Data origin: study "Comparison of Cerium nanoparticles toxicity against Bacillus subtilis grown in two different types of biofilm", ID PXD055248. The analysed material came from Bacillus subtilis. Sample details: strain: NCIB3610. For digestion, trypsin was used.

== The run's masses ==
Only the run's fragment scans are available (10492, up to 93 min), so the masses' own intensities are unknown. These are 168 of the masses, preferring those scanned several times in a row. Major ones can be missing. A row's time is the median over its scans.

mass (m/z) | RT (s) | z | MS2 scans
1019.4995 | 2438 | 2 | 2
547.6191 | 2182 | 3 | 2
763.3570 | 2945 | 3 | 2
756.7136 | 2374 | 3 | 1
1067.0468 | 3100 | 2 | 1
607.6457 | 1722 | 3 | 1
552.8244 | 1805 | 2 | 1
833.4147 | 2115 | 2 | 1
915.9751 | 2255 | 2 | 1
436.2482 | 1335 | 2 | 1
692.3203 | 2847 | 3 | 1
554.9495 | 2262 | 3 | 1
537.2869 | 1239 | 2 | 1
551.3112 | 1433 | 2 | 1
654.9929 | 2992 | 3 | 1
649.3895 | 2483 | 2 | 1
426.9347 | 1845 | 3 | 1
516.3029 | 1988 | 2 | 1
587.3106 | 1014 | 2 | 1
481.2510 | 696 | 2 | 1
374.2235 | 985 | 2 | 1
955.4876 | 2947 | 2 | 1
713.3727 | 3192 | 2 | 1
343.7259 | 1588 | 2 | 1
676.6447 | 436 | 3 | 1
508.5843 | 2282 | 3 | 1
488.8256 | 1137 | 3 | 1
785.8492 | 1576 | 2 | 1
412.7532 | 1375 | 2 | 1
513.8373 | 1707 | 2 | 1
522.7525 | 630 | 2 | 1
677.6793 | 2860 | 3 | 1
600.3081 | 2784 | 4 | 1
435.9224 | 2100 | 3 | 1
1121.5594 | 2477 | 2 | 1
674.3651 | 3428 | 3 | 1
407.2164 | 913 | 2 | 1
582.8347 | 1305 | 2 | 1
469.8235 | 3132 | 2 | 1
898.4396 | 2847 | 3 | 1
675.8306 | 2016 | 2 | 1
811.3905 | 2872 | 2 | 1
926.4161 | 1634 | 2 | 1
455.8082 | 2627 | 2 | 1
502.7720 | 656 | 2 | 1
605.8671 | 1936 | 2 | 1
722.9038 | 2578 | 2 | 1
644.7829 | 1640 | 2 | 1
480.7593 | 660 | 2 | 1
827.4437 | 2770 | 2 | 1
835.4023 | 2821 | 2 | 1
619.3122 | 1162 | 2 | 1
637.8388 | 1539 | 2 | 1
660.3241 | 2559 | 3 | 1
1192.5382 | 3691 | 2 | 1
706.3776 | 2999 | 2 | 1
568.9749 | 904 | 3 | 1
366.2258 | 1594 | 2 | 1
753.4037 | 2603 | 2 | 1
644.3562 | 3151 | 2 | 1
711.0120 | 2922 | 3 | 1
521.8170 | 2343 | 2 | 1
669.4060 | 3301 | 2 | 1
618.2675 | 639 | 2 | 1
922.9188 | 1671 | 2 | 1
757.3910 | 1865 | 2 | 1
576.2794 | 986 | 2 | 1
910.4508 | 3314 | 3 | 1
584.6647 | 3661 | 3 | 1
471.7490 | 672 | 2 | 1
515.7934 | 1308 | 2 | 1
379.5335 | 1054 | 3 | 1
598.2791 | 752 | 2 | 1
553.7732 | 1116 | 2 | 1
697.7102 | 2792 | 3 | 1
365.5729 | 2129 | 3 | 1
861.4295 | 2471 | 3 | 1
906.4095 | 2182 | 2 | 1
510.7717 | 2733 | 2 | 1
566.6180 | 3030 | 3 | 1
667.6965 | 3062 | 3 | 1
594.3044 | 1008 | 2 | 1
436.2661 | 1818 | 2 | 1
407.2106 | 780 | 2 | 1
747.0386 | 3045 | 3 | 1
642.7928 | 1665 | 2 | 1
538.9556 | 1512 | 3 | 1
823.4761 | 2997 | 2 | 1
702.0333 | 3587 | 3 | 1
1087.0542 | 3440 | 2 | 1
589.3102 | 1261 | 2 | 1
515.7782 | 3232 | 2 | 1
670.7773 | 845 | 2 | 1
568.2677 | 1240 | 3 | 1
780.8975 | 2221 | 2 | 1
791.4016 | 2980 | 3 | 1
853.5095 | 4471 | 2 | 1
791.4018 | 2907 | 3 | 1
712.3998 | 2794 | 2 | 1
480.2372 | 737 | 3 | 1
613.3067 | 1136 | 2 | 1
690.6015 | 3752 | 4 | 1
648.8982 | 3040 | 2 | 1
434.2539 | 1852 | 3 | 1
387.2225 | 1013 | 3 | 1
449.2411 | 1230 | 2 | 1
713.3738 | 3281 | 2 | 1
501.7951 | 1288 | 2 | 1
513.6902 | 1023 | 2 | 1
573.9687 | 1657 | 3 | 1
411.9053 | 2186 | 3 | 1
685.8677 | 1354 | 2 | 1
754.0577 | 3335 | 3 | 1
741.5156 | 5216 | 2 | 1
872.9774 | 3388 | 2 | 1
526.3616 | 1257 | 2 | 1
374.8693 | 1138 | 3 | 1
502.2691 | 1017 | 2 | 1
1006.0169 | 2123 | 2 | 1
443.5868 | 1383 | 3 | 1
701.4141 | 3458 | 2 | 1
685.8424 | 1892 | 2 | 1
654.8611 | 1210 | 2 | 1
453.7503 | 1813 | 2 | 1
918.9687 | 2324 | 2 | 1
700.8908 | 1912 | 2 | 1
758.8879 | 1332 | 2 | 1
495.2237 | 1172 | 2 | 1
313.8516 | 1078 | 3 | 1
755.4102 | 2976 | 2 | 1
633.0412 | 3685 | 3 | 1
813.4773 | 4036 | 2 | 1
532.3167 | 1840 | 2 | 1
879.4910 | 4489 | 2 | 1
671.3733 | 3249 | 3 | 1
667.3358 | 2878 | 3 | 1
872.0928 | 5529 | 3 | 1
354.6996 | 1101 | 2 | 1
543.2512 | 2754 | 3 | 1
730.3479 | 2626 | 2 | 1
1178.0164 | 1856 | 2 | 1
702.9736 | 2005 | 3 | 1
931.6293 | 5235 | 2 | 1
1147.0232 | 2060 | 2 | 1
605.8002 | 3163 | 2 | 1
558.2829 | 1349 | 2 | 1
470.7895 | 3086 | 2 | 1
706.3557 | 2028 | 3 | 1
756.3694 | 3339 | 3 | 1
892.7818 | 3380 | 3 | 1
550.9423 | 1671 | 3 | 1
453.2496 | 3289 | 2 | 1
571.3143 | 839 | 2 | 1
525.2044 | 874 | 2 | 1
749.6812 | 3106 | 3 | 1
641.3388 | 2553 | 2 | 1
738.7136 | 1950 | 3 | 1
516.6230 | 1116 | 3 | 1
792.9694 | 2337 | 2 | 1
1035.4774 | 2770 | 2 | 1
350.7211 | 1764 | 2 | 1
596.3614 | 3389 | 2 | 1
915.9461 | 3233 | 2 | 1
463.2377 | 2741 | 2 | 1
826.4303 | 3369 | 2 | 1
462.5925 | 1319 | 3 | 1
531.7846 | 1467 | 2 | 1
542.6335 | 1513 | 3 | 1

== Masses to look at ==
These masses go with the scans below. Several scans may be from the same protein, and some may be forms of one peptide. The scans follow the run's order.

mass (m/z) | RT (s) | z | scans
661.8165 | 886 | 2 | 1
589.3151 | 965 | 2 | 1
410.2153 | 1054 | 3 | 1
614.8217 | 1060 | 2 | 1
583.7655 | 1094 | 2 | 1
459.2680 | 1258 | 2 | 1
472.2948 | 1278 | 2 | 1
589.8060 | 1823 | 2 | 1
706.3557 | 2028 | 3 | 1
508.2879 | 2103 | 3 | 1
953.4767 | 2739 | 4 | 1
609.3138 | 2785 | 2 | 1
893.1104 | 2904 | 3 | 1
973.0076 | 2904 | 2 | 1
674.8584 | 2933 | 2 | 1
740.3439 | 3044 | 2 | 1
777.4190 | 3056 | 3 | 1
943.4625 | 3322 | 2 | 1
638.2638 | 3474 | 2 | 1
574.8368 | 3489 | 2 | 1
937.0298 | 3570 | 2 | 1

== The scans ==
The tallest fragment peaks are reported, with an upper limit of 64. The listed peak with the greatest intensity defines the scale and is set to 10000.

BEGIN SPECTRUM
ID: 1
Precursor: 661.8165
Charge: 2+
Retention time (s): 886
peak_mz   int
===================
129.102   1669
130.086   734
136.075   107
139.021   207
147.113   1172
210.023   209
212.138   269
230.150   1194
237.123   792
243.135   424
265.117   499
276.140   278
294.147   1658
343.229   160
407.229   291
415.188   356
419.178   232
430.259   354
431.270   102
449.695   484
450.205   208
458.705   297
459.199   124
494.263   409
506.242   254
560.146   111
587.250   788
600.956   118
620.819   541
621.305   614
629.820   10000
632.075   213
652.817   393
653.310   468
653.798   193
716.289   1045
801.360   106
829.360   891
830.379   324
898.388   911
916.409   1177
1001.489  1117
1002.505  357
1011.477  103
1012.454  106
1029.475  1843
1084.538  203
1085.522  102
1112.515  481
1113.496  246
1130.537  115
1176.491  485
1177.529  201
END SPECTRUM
Identified fragments: y1 +K (147.113), y2 +M[Oxidation] (294.147), y3 +L (407.229), y4 +S (494.263), b3 +REE (415.188), b5 +GD (587.250), b6 +E (716.289), b7 +I (829.360), b8 +S (916.409), b8^2 (458.705), b9 +L (1029.475), y1-H2O (129.102), y1-NH3 (130.086), y2-CH4SO (230.150), b8-H2O (898.388), b8-H2O^2 (449.695), b9-H2O (1011.477), b9-NH3 (1012.454), b9-H2O^2 (506.242), b10-CH4SO (1112.515), a9 (1001.489), precursor-CH4SO^2 (629.820), precursor-H2O^2 (652.817), precursor-NH3^2 (653.310)
Ranking:
- REEGDEISLM[Oxidation]K (99%)
Protein: Vegetative protein 296 (sufC, P80866)

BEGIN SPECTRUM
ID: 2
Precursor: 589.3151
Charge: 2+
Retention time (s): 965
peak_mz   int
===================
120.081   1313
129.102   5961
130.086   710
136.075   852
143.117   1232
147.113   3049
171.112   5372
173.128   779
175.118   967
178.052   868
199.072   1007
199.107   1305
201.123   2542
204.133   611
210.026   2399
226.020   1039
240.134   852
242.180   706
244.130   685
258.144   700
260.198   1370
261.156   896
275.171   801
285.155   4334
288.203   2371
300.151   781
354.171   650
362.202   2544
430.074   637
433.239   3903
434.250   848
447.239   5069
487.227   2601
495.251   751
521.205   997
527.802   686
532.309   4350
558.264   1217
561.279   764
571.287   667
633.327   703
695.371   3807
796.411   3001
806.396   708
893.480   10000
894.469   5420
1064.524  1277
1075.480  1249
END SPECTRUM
Identified fragments: y1 +K (147.113), y2 +N (261.156), y3 +T (362.202), y4 +A (433.239), y5 +V (532.309), y6 +Y (695.371), y7 +T (796.411), y8 +P (893.480), y8^2 (447.239), y10 +GN (1064.524), b2 +LG (171.112), b3 +N (285.155), y1-H2O (129.102), y1-NH3 (130.086), y2-NH3 (244.130), y5-NH3^2 (258.144), y9-H2O^2 (495.251), a2 (143.117), int. PT (199.107), int. PTYVAT (633.327), immonium Y (136.075)
Ranking:
- LGNPTYVATNK (99%)
Protein: 6-phosphogluconolactonase (pgl, O34499)

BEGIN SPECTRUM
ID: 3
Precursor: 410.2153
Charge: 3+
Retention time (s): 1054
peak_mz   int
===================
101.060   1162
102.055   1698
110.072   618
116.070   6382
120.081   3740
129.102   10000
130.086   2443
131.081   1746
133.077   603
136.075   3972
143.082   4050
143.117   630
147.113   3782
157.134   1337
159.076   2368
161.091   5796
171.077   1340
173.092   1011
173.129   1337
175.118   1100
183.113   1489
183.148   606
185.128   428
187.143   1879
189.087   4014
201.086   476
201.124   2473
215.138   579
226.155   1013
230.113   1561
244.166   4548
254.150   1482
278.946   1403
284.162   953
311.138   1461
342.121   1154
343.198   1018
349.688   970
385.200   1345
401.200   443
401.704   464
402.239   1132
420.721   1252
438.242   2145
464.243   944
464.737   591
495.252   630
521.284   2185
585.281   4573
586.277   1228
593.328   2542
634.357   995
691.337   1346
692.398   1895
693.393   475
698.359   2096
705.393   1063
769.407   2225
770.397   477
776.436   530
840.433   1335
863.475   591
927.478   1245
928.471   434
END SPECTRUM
Identified fragments: y1 +K (147.113), y2 +P (244.166), y4 +GH (438.242), y5 +M[Oxidation] (585.281), y6 +I (698.359), y6^2 (349.688), y7 +A (769.407), y7^2 (385.200), y8 +A (840.433), y8^2 (420.721), y9 +S (927.478), y9^2 (464.243), b2 +ST (189.087), y1-H2O (129.102), y1-NH3 (130.086), y2-H2O (226.155), y5-CH4SO (521.284), y9-CH4SO (863.475), b2-H2O (171.077), b3-H2O (284.162), a2 (161.091), int. SAA (230.113), int. M[Oxidation]GH (342.121), int. LSAA (343.198), immonium H (110.072)
Ranking:
- STLSAAIM[Oxidation]GHPK (99%)
Protein: Vegetative protein 296 (sufC, P80866)

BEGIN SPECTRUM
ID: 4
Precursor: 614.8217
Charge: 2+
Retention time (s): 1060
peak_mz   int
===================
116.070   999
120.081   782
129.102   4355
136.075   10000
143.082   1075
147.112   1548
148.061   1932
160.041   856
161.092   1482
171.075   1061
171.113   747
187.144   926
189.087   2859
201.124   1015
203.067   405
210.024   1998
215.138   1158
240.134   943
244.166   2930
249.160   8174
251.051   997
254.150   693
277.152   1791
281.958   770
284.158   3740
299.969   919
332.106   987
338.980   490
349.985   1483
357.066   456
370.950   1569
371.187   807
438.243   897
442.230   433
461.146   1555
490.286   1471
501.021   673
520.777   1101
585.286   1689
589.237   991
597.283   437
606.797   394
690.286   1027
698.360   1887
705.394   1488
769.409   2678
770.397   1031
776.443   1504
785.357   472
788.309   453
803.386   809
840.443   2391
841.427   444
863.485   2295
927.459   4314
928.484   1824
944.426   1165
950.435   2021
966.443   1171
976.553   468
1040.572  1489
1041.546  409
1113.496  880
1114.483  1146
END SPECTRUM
The same neutral mass as scan 3, at another charge and at about the same time. Recurring here: that scan's y1, y2, y4, y5, y6, y7, y8 and y9.
Identified fragments: y1 +K (147.112), y2 +P (244.166), y4 +GH (438.243), y5 +M[Oxidation] (585.286), y6 +I (698.360), y7 +A (769.409), y8 +A (840.443), y9 +S (927.459), y10 +L (1040.572), y10^2 (520.777), b2 +ST (189.087), y1-H2O (129.102), y8-CH4SO (776.443), y10-CH4SO (976.553), b2-H2O (171.075), b3-H2O (284.158), b4-H2O (371.187), b5-H2O (442.230), a2 (161.092)
Ranking:
- STLSAAIM[Oxidation]GHPK (99%)
Protein: Vegetative protein 296 (sufC, P80866)

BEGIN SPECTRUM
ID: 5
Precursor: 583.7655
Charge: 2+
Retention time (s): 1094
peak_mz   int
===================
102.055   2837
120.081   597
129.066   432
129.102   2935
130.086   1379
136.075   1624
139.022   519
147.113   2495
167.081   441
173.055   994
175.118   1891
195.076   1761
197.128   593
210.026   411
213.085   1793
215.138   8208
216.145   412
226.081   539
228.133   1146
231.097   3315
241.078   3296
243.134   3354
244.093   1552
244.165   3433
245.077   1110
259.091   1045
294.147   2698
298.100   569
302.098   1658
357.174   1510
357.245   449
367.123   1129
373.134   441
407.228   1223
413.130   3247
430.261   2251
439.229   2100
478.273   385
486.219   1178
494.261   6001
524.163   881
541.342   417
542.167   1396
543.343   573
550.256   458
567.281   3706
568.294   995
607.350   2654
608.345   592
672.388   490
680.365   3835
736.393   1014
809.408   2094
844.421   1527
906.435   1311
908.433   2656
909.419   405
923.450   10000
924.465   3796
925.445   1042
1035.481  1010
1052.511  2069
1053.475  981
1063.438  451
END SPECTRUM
Relative to scan 1, the neutral mass is about 156.10 Da lighter. The peaks in common include scan 1's y1, y2, y3 and y4. Moved by the same mass: scan 1's b3 to 259.091 (b2 here).
Identified fragments: y1 +K (147.113), y2 +M[Oxidation] (294.147), y3 +L (407.228), y4 +S (494.261), y5 +I (607.350), y6 +E (736.393), y8 +GD (908.433), b2 +EE (259.091), y1-H2O (129.102), y1-NH3 (130.086), y4-CH4SO (430.261), y6-CH4SO (672.388), b2-H2O (241.078), b3-H2O (298.100), b4-H2O (413.130), b5-H2O (542.167), a1 (102.055), a2 (231.097), int. EGD (302.098)
Ranking:
- EEGDEISLM[Oxidation]K (99%)
Protein: Vegetative protein 296 (sufC, P80866)

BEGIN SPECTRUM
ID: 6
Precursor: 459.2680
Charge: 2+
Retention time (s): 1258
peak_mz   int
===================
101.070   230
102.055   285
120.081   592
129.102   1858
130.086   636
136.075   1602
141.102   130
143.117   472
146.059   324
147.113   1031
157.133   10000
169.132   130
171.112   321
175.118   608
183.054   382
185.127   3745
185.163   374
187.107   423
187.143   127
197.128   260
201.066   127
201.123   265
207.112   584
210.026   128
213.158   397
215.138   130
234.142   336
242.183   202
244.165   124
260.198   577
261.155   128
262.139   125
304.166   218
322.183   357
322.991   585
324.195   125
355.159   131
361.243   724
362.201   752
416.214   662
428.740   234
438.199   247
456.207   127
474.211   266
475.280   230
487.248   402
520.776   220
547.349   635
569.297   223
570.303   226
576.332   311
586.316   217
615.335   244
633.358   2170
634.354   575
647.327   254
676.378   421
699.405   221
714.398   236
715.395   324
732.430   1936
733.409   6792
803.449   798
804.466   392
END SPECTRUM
Identified fragments: y1 +K (147.113), y2 +L (260.198), y3 +T (361.243), y5 +SV (547.349), y6 +E (676.378), y7 +G (733.409), b2 +AI (185.127), y1-H2O (129.102), y1-NH3 (130.086), y7-H2O (715.395), a2 (157.133), int. IG-CO (143.117), int. IG (171.112), int. SV (187.107), int. TL-CO (187.143), int. TL-H2O (197.128), int. VT (201.123), int. TL (215.138), immonium E (102.055)
Ranking:
- AIGESVTLK (99%)
Protein: Aspartate--tRNA(Asp/Asn) ligase (aspS, O32038)
Likely also present: LAVGTIGASK/2 at m/z 458.78, with y4 (362.201), y6 (576.332), y7 (633.358), y8 (732.430)

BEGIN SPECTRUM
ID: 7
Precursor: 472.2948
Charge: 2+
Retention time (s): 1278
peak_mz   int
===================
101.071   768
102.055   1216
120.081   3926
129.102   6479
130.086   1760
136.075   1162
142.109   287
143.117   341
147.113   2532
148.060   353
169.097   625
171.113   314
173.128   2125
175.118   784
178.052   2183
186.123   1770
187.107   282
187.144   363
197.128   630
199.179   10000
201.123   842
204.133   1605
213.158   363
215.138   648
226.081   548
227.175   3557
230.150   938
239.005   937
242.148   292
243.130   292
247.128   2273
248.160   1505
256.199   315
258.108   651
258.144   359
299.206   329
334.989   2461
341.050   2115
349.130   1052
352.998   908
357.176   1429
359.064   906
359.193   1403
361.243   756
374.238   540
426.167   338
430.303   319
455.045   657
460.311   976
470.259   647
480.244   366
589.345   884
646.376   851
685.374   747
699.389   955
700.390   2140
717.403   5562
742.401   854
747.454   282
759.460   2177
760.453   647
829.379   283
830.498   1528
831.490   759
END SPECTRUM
Identified fragments: y1 +K (147.113), y2 +T (248.160), y3 +I (361.243), y4 +V (460.311), y5 +E (589.345), y6 +Q (717.403), y7 +I (830.498), b2 +II (227.175), y1-H2O (129.102), y1-NH3 (130.086), y2-H2O (230.150), y6-NH3 (700.390), a2 (199.179), int. QEV (357.176), int. IQEV (470.259), immonium Q (101.071), immonium E (102.055)
Ranking:
- IIQEVITK (99%)
Protein: Uncharacterized HTH-type transcriptional regulator YsmB (ysmB, P97247)

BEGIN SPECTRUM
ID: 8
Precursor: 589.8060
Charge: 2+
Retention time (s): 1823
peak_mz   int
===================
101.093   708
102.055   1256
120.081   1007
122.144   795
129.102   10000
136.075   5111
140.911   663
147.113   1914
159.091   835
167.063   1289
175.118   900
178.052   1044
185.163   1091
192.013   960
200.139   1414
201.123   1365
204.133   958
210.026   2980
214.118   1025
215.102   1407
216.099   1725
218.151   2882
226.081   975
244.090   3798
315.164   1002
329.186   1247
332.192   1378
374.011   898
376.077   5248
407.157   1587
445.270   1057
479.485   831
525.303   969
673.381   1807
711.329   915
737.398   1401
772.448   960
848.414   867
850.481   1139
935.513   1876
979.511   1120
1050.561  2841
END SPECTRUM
Identified fragments: y1 +K (147.113), y2 +G (204.133), y3 +Q (332.192), y4 +I (445.270), y6 +LD (673.381), y7 +V (772.448), y8 +Y (935.513), b2 +NE (244.090), b3 +Y (407.157), y1-H2O (129.102), y3-NH3 (315.164), b2-H2O (226.081), a2 (216.099), immonium E (102.055), immonium Y (136.075)
Ranking:
- NEYVLDIQGK (99%)
Protein: Aspartate--tRNA(Asp/Asn) ligase (aspS, O32038)

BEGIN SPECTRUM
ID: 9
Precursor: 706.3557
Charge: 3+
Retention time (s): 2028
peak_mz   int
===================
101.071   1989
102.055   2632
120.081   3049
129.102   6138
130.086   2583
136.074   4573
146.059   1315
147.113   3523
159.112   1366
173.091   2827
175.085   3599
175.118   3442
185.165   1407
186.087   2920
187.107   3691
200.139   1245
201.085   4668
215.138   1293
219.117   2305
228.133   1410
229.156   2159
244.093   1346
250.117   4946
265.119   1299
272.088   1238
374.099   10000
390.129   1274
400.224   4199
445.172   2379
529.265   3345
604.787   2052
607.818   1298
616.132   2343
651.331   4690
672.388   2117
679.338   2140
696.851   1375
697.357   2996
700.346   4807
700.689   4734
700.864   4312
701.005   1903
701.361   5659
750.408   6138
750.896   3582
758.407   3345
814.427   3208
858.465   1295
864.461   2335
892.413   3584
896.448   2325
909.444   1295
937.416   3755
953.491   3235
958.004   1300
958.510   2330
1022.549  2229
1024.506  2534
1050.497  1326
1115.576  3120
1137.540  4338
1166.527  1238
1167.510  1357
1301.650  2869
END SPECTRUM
Identified fragments: y1 +R (175.118), y3 +PQ (400.224), y4 +E (529.265), y6 +TK (758.407), y9 +DEL (1115.576), y10^2 +V (607.818), y11 +S (1301.650), y11^2 (651.331), y12^2 +V (700.864), y13^2 +V (750.408), y14^2 +Q (814.427), b2 +QD (244.093), b3-NH3 (374.099), a1 (101.071), precursor-H2O^3 (700.346), precursor-NH3^3 (700.689), immonium E (102.055), y12^2 M+1 (701.361)
Ranking:
- QDM[Oxidation]VQVVSVDELTKEPQR (99%)
Protein: Menaquinol:cytochrome c reductase iron-sulfur subunit (qcrA, P46911)

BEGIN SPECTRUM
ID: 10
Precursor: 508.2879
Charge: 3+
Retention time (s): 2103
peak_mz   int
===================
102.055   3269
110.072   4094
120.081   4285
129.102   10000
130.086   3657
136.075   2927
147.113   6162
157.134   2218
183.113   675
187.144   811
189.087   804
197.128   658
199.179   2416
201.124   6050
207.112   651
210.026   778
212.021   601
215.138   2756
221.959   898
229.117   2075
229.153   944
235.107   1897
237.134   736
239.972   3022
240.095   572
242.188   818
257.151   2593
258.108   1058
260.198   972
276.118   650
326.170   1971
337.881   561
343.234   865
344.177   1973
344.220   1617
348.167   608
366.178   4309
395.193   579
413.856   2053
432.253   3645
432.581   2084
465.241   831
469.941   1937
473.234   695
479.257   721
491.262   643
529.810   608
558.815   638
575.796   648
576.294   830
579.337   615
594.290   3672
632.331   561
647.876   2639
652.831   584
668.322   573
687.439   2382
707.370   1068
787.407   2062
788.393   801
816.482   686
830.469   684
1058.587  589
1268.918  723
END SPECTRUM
Identified fragments: y1 +K (147.113), y2 +L (260.198), y3^2 +I (187.144), y6 +GKE (687.439), y6^2 (344.220), y7 +E (816.482), y9^2 +EI (529.810), y10^2 +V (579.337), y11^2 +H (647.876), y11^3 (432.253), y12^3 +L (469.941), b2 +DL (229.117), b3 +H (366.178), b4 +V (465.241), b5 +E (594.290), b6 +I (707.370), b10^2 (575.796), b11^2 +I (632.331), y1-H2O (129.102), y1-NH3 (130.086), y2-H2O (242.188), b3-H2O (348.167), a2 (201.124), int. LHVE (479.257), immonium E (102.055), immonium H (110.072), b10^2 M+1 (576.294)
Ranking:
- DLHVEIEGKEILK (99%)
Protein: Vegetative protein 296 (sufC, P80866)

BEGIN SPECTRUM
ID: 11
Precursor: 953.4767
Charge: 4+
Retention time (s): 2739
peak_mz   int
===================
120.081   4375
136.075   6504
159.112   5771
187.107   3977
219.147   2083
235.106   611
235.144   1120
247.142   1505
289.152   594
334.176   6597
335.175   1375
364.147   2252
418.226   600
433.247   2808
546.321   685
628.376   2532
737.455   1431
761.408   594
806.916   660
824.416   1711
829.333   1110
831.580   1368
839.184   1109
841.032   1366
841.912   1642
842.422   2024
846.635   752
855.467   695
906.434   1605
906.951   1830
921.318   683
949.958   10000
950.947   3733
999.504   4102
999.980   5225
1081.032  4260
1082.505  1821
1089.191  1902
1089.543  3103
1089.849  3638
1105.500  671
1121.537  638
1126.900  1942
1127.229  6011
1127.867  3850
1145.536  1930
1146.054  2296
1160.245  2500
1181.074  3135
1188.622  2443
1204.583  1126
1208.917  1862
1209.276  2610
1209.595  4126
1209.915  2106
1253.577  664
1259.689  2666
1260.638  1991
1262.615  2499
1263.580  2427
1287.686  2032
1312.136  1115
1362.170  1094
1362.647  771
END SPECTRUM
Identified fragments: y4 (418.226), y6 +PI (628.376), y16^2 (906.434), y17^2 +S (949.958), y18^2 +V (999.504), y19^2 +Y (1081.032), y20^2 +E (1145.536), y21^2 +A (1181.074), y22^2 +Y (1262.615), y23^2 +V (1312.136), y29^3 (1089.191), y30^3 +L (1126.900), y32^3 +FV (1208.917), y32^4 (906.951), b2 +SV (187.107), b3 +F (334.176), b4 +V (433.247), b5 +L (546.321), b10 (1089.543), b11 +V (1188.622), b12 +V (1287.686), b14^2 +YA (761.408), y22-H2O^2 (1253.577), a2 (159.112), int. VF-CO (219.147), int. YA (235.106), int. VF (247.142), int. YAE (364.147), immonium F (120.081), immonium Y (136.075), y30^3 M+1 (1127.229)
Ranking:
- SVFVLDENGKVVYAEYVSEATNHPNYEKPIEAAK (90%)
Protein: Thiol peroxidase (tpx, P80864)

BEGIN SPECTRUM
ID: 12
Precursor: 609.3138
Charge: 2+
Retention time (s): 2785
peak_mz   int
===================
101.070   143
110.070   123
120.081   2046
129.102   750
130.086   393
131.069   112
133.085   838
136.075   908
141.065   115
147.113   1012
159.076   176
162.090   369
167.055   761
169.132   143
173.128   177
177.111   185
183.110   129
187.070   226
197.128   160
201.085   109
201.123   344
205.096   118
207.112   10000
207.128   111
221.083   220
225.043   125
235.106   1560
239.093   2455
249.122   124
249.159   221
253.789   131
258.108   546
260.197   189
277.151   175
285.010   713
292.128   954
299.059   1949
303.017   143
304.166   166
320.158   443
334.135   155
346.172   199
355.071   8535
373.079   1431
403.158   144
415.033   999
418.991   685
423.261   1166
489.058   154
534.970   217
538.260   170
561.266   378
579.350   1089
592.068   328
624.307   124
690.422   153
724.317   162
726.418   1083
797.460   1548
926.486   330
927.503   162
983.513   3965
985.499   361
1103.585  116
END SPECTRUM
Identified fragments: y1 +K (147.113), y2 +I (260.197), y3 +Y (423.261), y5 +GV (579.350), y6 +F (726.418), y7 +A (797.460), y8 +E (926.486), y9 +G (983.513), b2 +SF (235.106), b3 +G (292.128), y1-H2O (129.102), y1-NH3 (130.086), b4-H2O (403.158), a2 (207.112), int. GE-CO (159.076), int. GE (187.070), int. EA (201.085), int. FG (205.096), int. GEA (258.108), int. FGV (304.166), int. GVY (320.158), immonium F (120.081), immonium Y (136.075)
Ranking:
- SFGEAFGVYIK (99%)
Protein: Thiol peroxidase (tpx, P80864)

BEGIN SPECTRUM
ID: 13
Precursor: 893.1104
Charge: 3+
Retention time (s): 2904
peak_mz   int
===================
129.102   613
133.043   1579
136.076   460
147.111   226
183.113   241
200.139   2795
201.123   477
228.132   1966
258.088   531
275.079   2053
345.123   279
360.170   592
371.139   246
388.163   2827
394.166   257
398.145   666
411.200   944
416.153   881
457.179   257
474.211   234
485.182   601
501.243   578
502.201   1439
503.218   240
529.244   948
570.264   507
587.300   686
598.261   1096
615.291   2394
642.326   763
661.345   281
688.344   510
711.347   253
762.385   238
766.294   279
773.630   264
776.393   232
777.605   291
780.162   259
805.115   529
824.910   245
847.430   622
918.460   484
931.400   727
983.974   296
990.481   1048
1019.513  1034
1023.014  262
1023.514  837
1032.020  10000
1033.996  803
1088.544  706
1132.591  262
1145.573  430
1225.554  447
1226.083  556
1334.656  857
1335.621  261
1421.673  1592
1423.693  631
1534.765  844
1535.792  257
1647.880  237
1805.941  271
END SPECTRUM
Identified fragments: none
Ranking: unassigned

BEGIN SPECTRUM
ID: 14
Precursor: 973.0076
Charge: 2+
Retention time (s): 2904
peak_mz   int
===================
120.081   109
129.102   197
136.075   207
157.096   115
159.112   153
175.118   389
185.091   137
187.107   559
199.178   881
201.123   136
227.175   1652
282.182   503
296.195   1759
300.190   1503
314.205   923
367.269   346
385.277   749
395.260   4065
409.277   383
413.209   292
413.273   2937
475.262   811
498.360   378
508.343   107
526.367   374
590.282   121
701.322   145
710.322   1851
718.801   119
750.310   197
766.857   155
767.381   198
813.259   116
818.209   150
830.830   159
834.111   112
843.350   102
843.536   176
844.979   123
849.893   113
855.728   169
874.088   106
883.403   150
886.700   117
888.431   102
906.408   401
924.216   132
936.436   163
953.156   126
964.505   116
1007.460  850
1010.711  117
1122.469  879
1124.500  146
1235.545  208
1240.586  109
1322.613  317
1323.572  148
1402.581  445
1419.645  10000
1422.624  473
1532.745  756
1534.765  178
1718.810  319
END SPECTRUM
Identified fragments: y1 +R (175.118), y4 +AQT (475.262), y5 +D (590.282), y6 +C[Carbamidomethyl] (750.310), y8 +GV (906.408), y9 +T (1007.460), y10 +D (1122.469), y11 +I (1235.545), y12 +S (1322.613), y13 +P (1419.645), y13^2 (710.322), y14 +I (1532.745), y14^2 (766.857), y16 +SV (1718.810), b2 +II (227.175), b3 +S (314.205), b4 +V (413.273), b5 +I (526.367), y13-H2O^2 (701.322), b3-H2O (296.195), b4-H2O (395.260), b5-H2O (508.343), a2 (199.178), a4 (385.277), a5 (498.360), precursor-NH3^2 (964.505), int. GV-CO (129.102), int. GV (157.096), int. SV-CO (159.112), int. PS (185.091), int. SV (187.107), int. IS (201.123), int. ISV-H2O (282.182), int. ISV (300.190)
Ranking:
- IISVIPSIDTGVC[Carbamidomethyl]DAQTR (99%)
Protein: Thiol peroxidase (tpx, P80864)

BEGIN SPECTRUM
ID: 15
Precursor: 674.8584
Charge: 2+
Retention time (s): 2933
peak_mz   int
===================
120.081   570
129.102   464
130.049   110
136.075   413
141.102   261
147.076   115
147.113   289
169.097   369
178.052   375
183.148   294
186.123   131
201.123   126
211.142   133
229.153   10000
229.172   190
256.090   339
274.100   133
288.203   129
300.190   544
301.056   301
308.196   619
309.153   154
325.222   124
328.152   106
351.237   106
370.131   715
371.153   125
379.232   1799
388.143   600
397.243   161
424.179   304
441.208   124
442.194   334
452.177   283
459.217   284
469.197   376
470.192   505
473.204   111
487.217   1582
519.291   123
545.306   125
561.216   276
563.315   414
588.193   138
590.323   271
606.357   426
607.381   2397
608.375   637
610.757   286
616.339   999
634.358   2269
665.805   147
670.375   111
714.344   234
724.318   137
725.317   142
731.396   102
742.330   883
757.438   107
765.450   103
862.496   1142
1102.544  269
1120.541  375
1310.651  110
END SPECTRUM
Identified fragments: y2 +PL (229.153), y3 +A (300.190), y6 +PPL (607.381), y8 +GT (765.450), y9 +P (862.496), b3 +DGT (274.100), b4 +N (388.143), b5 +V (487.217), b8 +PGT (742.330), b12 (1120.541), y2-H2O (211.142), b3-H2O (256.090), b4-H2O (370.131), b5-H2O (469.197), b5-NH3 (470.192), b8-H2O (724.318), b8-NH3 (725.317), b12-H2O (1102.544), a5 (459.217), int. AP-CO (141.102), int. AP (169.097), int. PPL (308.196), int. PPLA (379.232), int. PGTPPL (563.315)
Ranking:
- DGTNVPGTPPLAPL (99%)
Protein: Menaquinol:cytochrome c reductase iron-sulfur subunit (qcrA, P46911)

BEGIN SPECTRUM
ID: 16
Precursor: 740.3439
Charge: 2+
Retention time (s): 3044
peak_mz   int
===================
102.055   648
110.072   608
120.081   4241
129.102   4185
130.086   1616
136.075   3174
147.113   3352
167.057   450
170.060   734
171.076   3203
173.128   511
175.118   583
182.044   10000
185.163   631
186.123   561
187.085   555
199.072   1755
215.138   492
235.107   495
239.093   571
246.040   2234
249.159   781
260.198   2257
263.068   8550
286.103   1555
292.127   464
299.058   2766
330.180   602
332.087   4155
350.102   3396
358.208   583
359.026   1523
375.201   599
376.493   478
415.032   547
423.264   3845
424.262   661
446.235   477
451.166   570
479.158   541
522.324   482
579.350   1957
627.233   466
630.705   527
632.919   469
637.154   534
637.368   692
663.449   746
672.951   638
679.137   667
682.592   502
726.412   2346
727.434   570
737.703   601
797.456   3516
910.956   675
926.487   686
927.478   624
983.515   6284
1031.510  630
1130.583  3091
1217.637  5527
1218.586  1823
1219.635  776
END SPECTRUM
Compared with scan 12, the neutral mass is about 262.06 Da heavier. Recurring here: that scan's y1, y2, y3, y5, y6, y7, y8 and y9.
Identified fragments: y1 +K (147.113), y2 +I (260.198), y3 +Y (423.264), y4 +V (522.324), y5 +G (579.350), y6 +F (726.412), y7 +A (797.456), y8 +E (926.487), y9 +G (983.515), y10 +F (1130.583), y11 +S (1217.637), b2 +DM[Oxidation] (263.068), b3 +S (350.102), y1-H2O (129.102), y1-NH3 (130.086), b2-CH4SO (199.072), b3-CH4SO (286.103), b3-H2O (332.087), b4-H2O (479.158), int. SF (235.107), int. SFG (292.127), int. AFGV (375.201), immonium E (102.055), immonium F (120.081), immonium Y (136.075)
Ranking:
- DM[Oxidation]SFGEAFGVYIK (99%)
Protein: Thiol peroxidase (tpx, P80864)

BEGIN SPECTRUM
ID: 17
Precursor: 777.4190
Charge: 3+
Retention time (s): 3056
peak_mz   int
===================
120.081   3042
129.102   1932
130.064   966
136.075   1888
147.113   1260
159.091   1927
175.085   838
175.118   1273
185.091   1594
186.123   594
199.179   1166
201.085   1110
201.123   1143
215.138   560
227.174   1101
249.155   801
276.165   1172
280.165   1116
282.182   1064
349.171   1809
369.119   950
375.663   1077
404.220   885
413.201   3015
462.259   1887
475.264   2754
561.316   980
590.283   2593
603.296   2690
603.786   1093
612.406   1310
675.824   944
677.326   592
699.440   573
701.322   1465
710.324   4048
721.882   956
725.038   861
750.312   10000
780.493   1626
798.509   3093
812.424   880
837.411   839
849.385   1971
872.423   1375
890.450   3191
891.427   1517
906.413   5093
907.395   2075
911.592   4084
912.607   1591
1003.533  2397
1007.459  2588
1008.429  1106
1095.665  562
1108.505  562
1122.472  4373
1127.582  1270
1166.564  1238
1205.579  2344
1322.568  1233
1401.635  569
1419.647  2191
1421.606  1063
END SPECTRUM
Relative to scan 14, the neutral mass is about 385.23 Da heavier. Shared peaks include scan 14's y4, y5, y6, y8, y9, y10, y13 and y13^2. Shifted by that mass: that scan's b2 to 612.406 (b6 here), b3 to 699.440 (b7 here), b4 to 798.509 (b8 here), b5 to 911.592 (b9 here).
Identified fragments: y1 +R (175.118), y2 +T (276.165), y3 +Q (404.220), y4 +A (475.264), y5 +D (590.283), y6 +C[Carbamidomethyl] (750.312), y6^2 (375.663), y7 +V (849.385), y8 +G (906.413), y9 +T (1007.459), y10 +D (1122.472), y13 +PSI (1419.647), y13^2 (710.324), b2 +GK (186.123), b6 (612.406), b7 +S (699.440), b8 +V (798.509), b9 +I (911.592), b11 +PS (1095.665), y13-H2O (1401.635), y13-H2O^2 (701.322), b8-H2O (780.493), int. PS (185.091), int. II-CO (199.179), int. VT (201.123), int. TI (215.138), int. II (227.174), int. PSID (413.201)
Ranking:
- GKVTIISVIPSIDTGVC[Carbamidomethyl]DAQTR (99%)
Protein: Thiol peroxidase (tpx, P80864)

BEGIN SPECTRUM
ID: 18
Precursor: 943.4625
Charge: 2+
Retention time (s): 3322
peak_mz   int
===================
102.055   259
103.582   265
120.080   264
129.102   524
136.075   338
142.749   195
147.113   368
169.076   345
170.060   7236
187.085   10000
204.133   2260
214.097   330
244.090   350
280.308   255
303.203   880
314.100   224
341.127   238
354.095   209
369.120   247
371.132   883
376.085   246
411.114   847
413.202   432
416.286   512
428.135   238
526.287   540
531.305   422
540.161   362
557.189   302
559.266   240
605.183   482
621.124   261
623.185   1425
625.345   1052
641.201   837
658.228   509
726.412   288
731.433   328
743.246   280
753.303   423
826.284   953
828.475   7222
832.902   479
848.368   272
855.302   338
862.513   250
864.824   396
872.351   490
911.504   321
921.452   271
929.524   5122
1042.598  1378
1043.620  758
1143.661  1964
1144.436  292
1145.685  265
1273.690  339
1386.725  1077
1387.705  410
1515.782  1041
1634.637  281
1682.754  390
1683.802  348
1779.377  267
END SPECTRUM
Identified fragments: none
Ranking: not identified

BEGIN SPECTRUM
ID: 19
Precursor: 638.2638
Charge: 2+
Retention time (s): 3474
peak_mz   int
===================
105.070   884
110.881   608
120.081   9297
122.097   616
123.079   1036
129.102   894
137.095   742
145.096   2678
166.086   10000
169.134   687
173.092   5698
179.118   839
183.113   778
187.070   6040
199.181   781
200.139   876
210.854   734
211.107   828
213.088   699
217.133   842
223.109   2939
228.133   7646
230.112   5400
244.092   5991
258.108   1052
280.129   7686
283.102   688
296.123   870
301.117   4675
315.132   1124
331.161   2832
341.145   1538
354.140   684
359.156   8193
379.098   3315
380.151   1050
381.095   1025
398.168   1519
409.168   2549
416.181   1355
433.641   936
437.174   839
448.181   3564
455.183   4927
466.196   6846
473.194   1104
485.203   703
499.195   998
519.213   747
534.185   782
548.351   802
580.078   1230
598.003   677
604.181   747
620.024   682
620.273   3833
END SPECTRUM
Identified fragments: none
Ranking: none found

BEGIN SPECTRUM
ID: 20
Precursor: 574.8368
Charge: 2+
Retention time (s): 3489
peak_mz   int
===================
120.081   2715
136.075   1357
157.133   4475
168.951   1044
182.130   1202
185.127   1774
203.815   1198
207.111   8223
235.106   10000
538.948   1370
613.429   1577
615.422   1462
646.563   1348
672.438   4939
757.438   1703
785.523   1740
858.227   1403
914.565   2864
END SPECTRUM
Identified fragments: y5 (615.422), y6 +G (672.438), y7 +I (785.523), y8 +E (914.565), b2 +SF (235.106), a2 (207.111), immonium F (120.081)
Ranking:
- SFEIGTLLLR (90%)
Protein: Putative oxidoreductase CatD (catD, P54720)

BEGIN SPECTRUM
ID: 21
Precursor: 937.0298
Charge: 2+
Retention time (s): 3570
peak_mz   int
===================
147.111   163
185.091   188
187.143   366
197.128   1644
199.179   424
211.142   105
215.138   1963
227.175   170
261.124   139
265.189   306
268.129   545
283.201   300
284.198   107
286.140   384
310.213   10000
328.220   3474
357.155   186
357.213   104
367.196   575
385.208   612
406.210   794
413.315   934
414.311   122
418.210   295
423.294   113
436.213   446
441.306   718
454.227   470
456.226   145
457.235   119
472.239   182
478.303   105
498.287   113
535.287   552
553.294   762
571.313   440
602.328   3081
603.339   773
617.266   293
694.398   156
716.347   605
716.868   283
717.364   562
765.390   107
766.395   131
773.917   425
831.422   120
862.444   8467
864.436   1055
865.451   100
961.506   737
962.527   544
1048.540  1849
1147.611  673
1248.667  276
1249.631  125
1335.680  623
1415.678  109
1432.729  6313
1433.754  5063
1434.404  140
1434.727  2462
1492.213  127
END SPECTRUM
Identified fragments: y1 +K (147.111), y3 +C[Carbamidomethyl]V (406.210), y5 +PV (602.328), y6 +Y (765.390), y7 +P (862.444), y8 +V (961.506), y9 +S (1048.540), y10 +V (1147.611), y11 +T (1248.667), y12 +S (1335.680), y13 +P (1432.729), y13^2 (716.868), b2 +LT (215.138), b3 +L (328.220), b4 +L (441.306), b2-H2O (197.128), b3-H2O (310.213), b4-H2O (423.294), a2 (187.143), int. PS (185.091), int. LL-CO (199.179), int. LP (211.142), int. LL (227.175), int. PST (286.140), int. PVC[Carbamidomethyl] (357.155), int. PSTV (385.208), int. PVC[Carbamidomethyl]V (456.226), int. PSTVS (472.239), int. PYPVC[Carbamidomethyl] (617.266)
Ranking:
- LTLLPSTVSVPYPVC[Carbamidomethyl]VK (99%)
Protein: 6-phosphogluconolactonase (pgl, O34499)

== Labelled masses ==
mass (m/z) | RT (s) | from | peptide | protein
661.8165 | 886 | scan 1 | REEGDEISLM[Oxidation]K | sufC
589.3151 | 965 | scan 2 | LGNPTYVATNK | pgl
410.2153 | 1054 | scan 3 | STLSAAIM[Oxidation]GHPK | sufC
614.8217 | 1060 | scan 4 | STLSAAIM[Oxidation]GHPK | sufC
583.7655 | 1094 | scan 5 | EEGDEISLM[Oxidation]K | sufC
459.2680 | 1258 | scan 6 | AIGESVTLK | aspS
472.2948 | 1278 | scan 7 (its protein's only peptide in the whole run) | IIQEVITK | ysmB (rests on one peptide)
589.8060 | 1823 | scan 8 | NEYVLDIQGK | aspS
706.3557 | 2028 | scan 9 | QDM[Oxidation]VQVVSVDELTKEPQR | qcrA
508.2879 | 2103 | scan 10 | DLHVEIEGKEILK | sufC
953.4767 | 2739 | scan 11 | SVFVLDENGKVVYAEYVSEATNHPNYEKPIEAAK | tpx
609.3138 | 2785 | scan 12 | SFGEAFGVYIK | tpx
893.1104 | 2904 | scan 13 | unknown | -
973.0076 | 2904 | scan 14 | IISVIPSIDTGVC[Carbamidomethyl]DAQTR | tpx
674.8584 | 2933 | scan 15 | DGTNVPGTPPLAPL | qcrA
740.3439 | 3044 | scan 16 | DM[Oxidation]SFGEAFGVYIK | tpx
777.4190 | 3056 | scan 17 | GKVTIISVIPSIDTGVC[Carbamidomethyl]DAQTR | tpx
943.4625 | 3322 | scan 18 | unknown | -
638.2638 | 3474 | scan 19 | unknown | -
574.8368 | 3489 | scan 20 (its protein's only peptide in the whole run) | SFEIGTLLLR | catD (rests on one peptide)
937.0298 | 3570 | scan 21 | LTLLPSTVSVPYPVC[Carbamidomethyl]VK | pgl

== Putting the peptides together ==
- Scans 1, 3, 4, 5 and 10: 4 peptides of Vegetative protein 296 (sufC, P80866). These scans cover residues 10-22, 45-56 and 111-121 of its 261 residues.
- Scans 2 and 21: 2 peptides of 6-phosphogluconolactonase (pgl, O34499). These scans cover residues 40-50 and 328-344 of its 349 residues.
- Scans 6 and 8: 2 peptides of Aspartate--tRNA(Asp/Asn) ligase (aspS, O32038). These scans cover residues 15-23 and 68-77 of its 592 residues.
- Scans 9 and 15: 2 peptides of Menaquinol:cytochrome c reductase iron-sulfur subunit (qcrA, P46911). These scans cover residues 47-64 and 131-144 of its 167 residues.
- Scans 11, 12, 14, 16 and 17: 5 peptides of Thiol peroxidase (tpx, P80864). These scans cover residues 44-65, 110-122 and 130-163 of its 167 residues.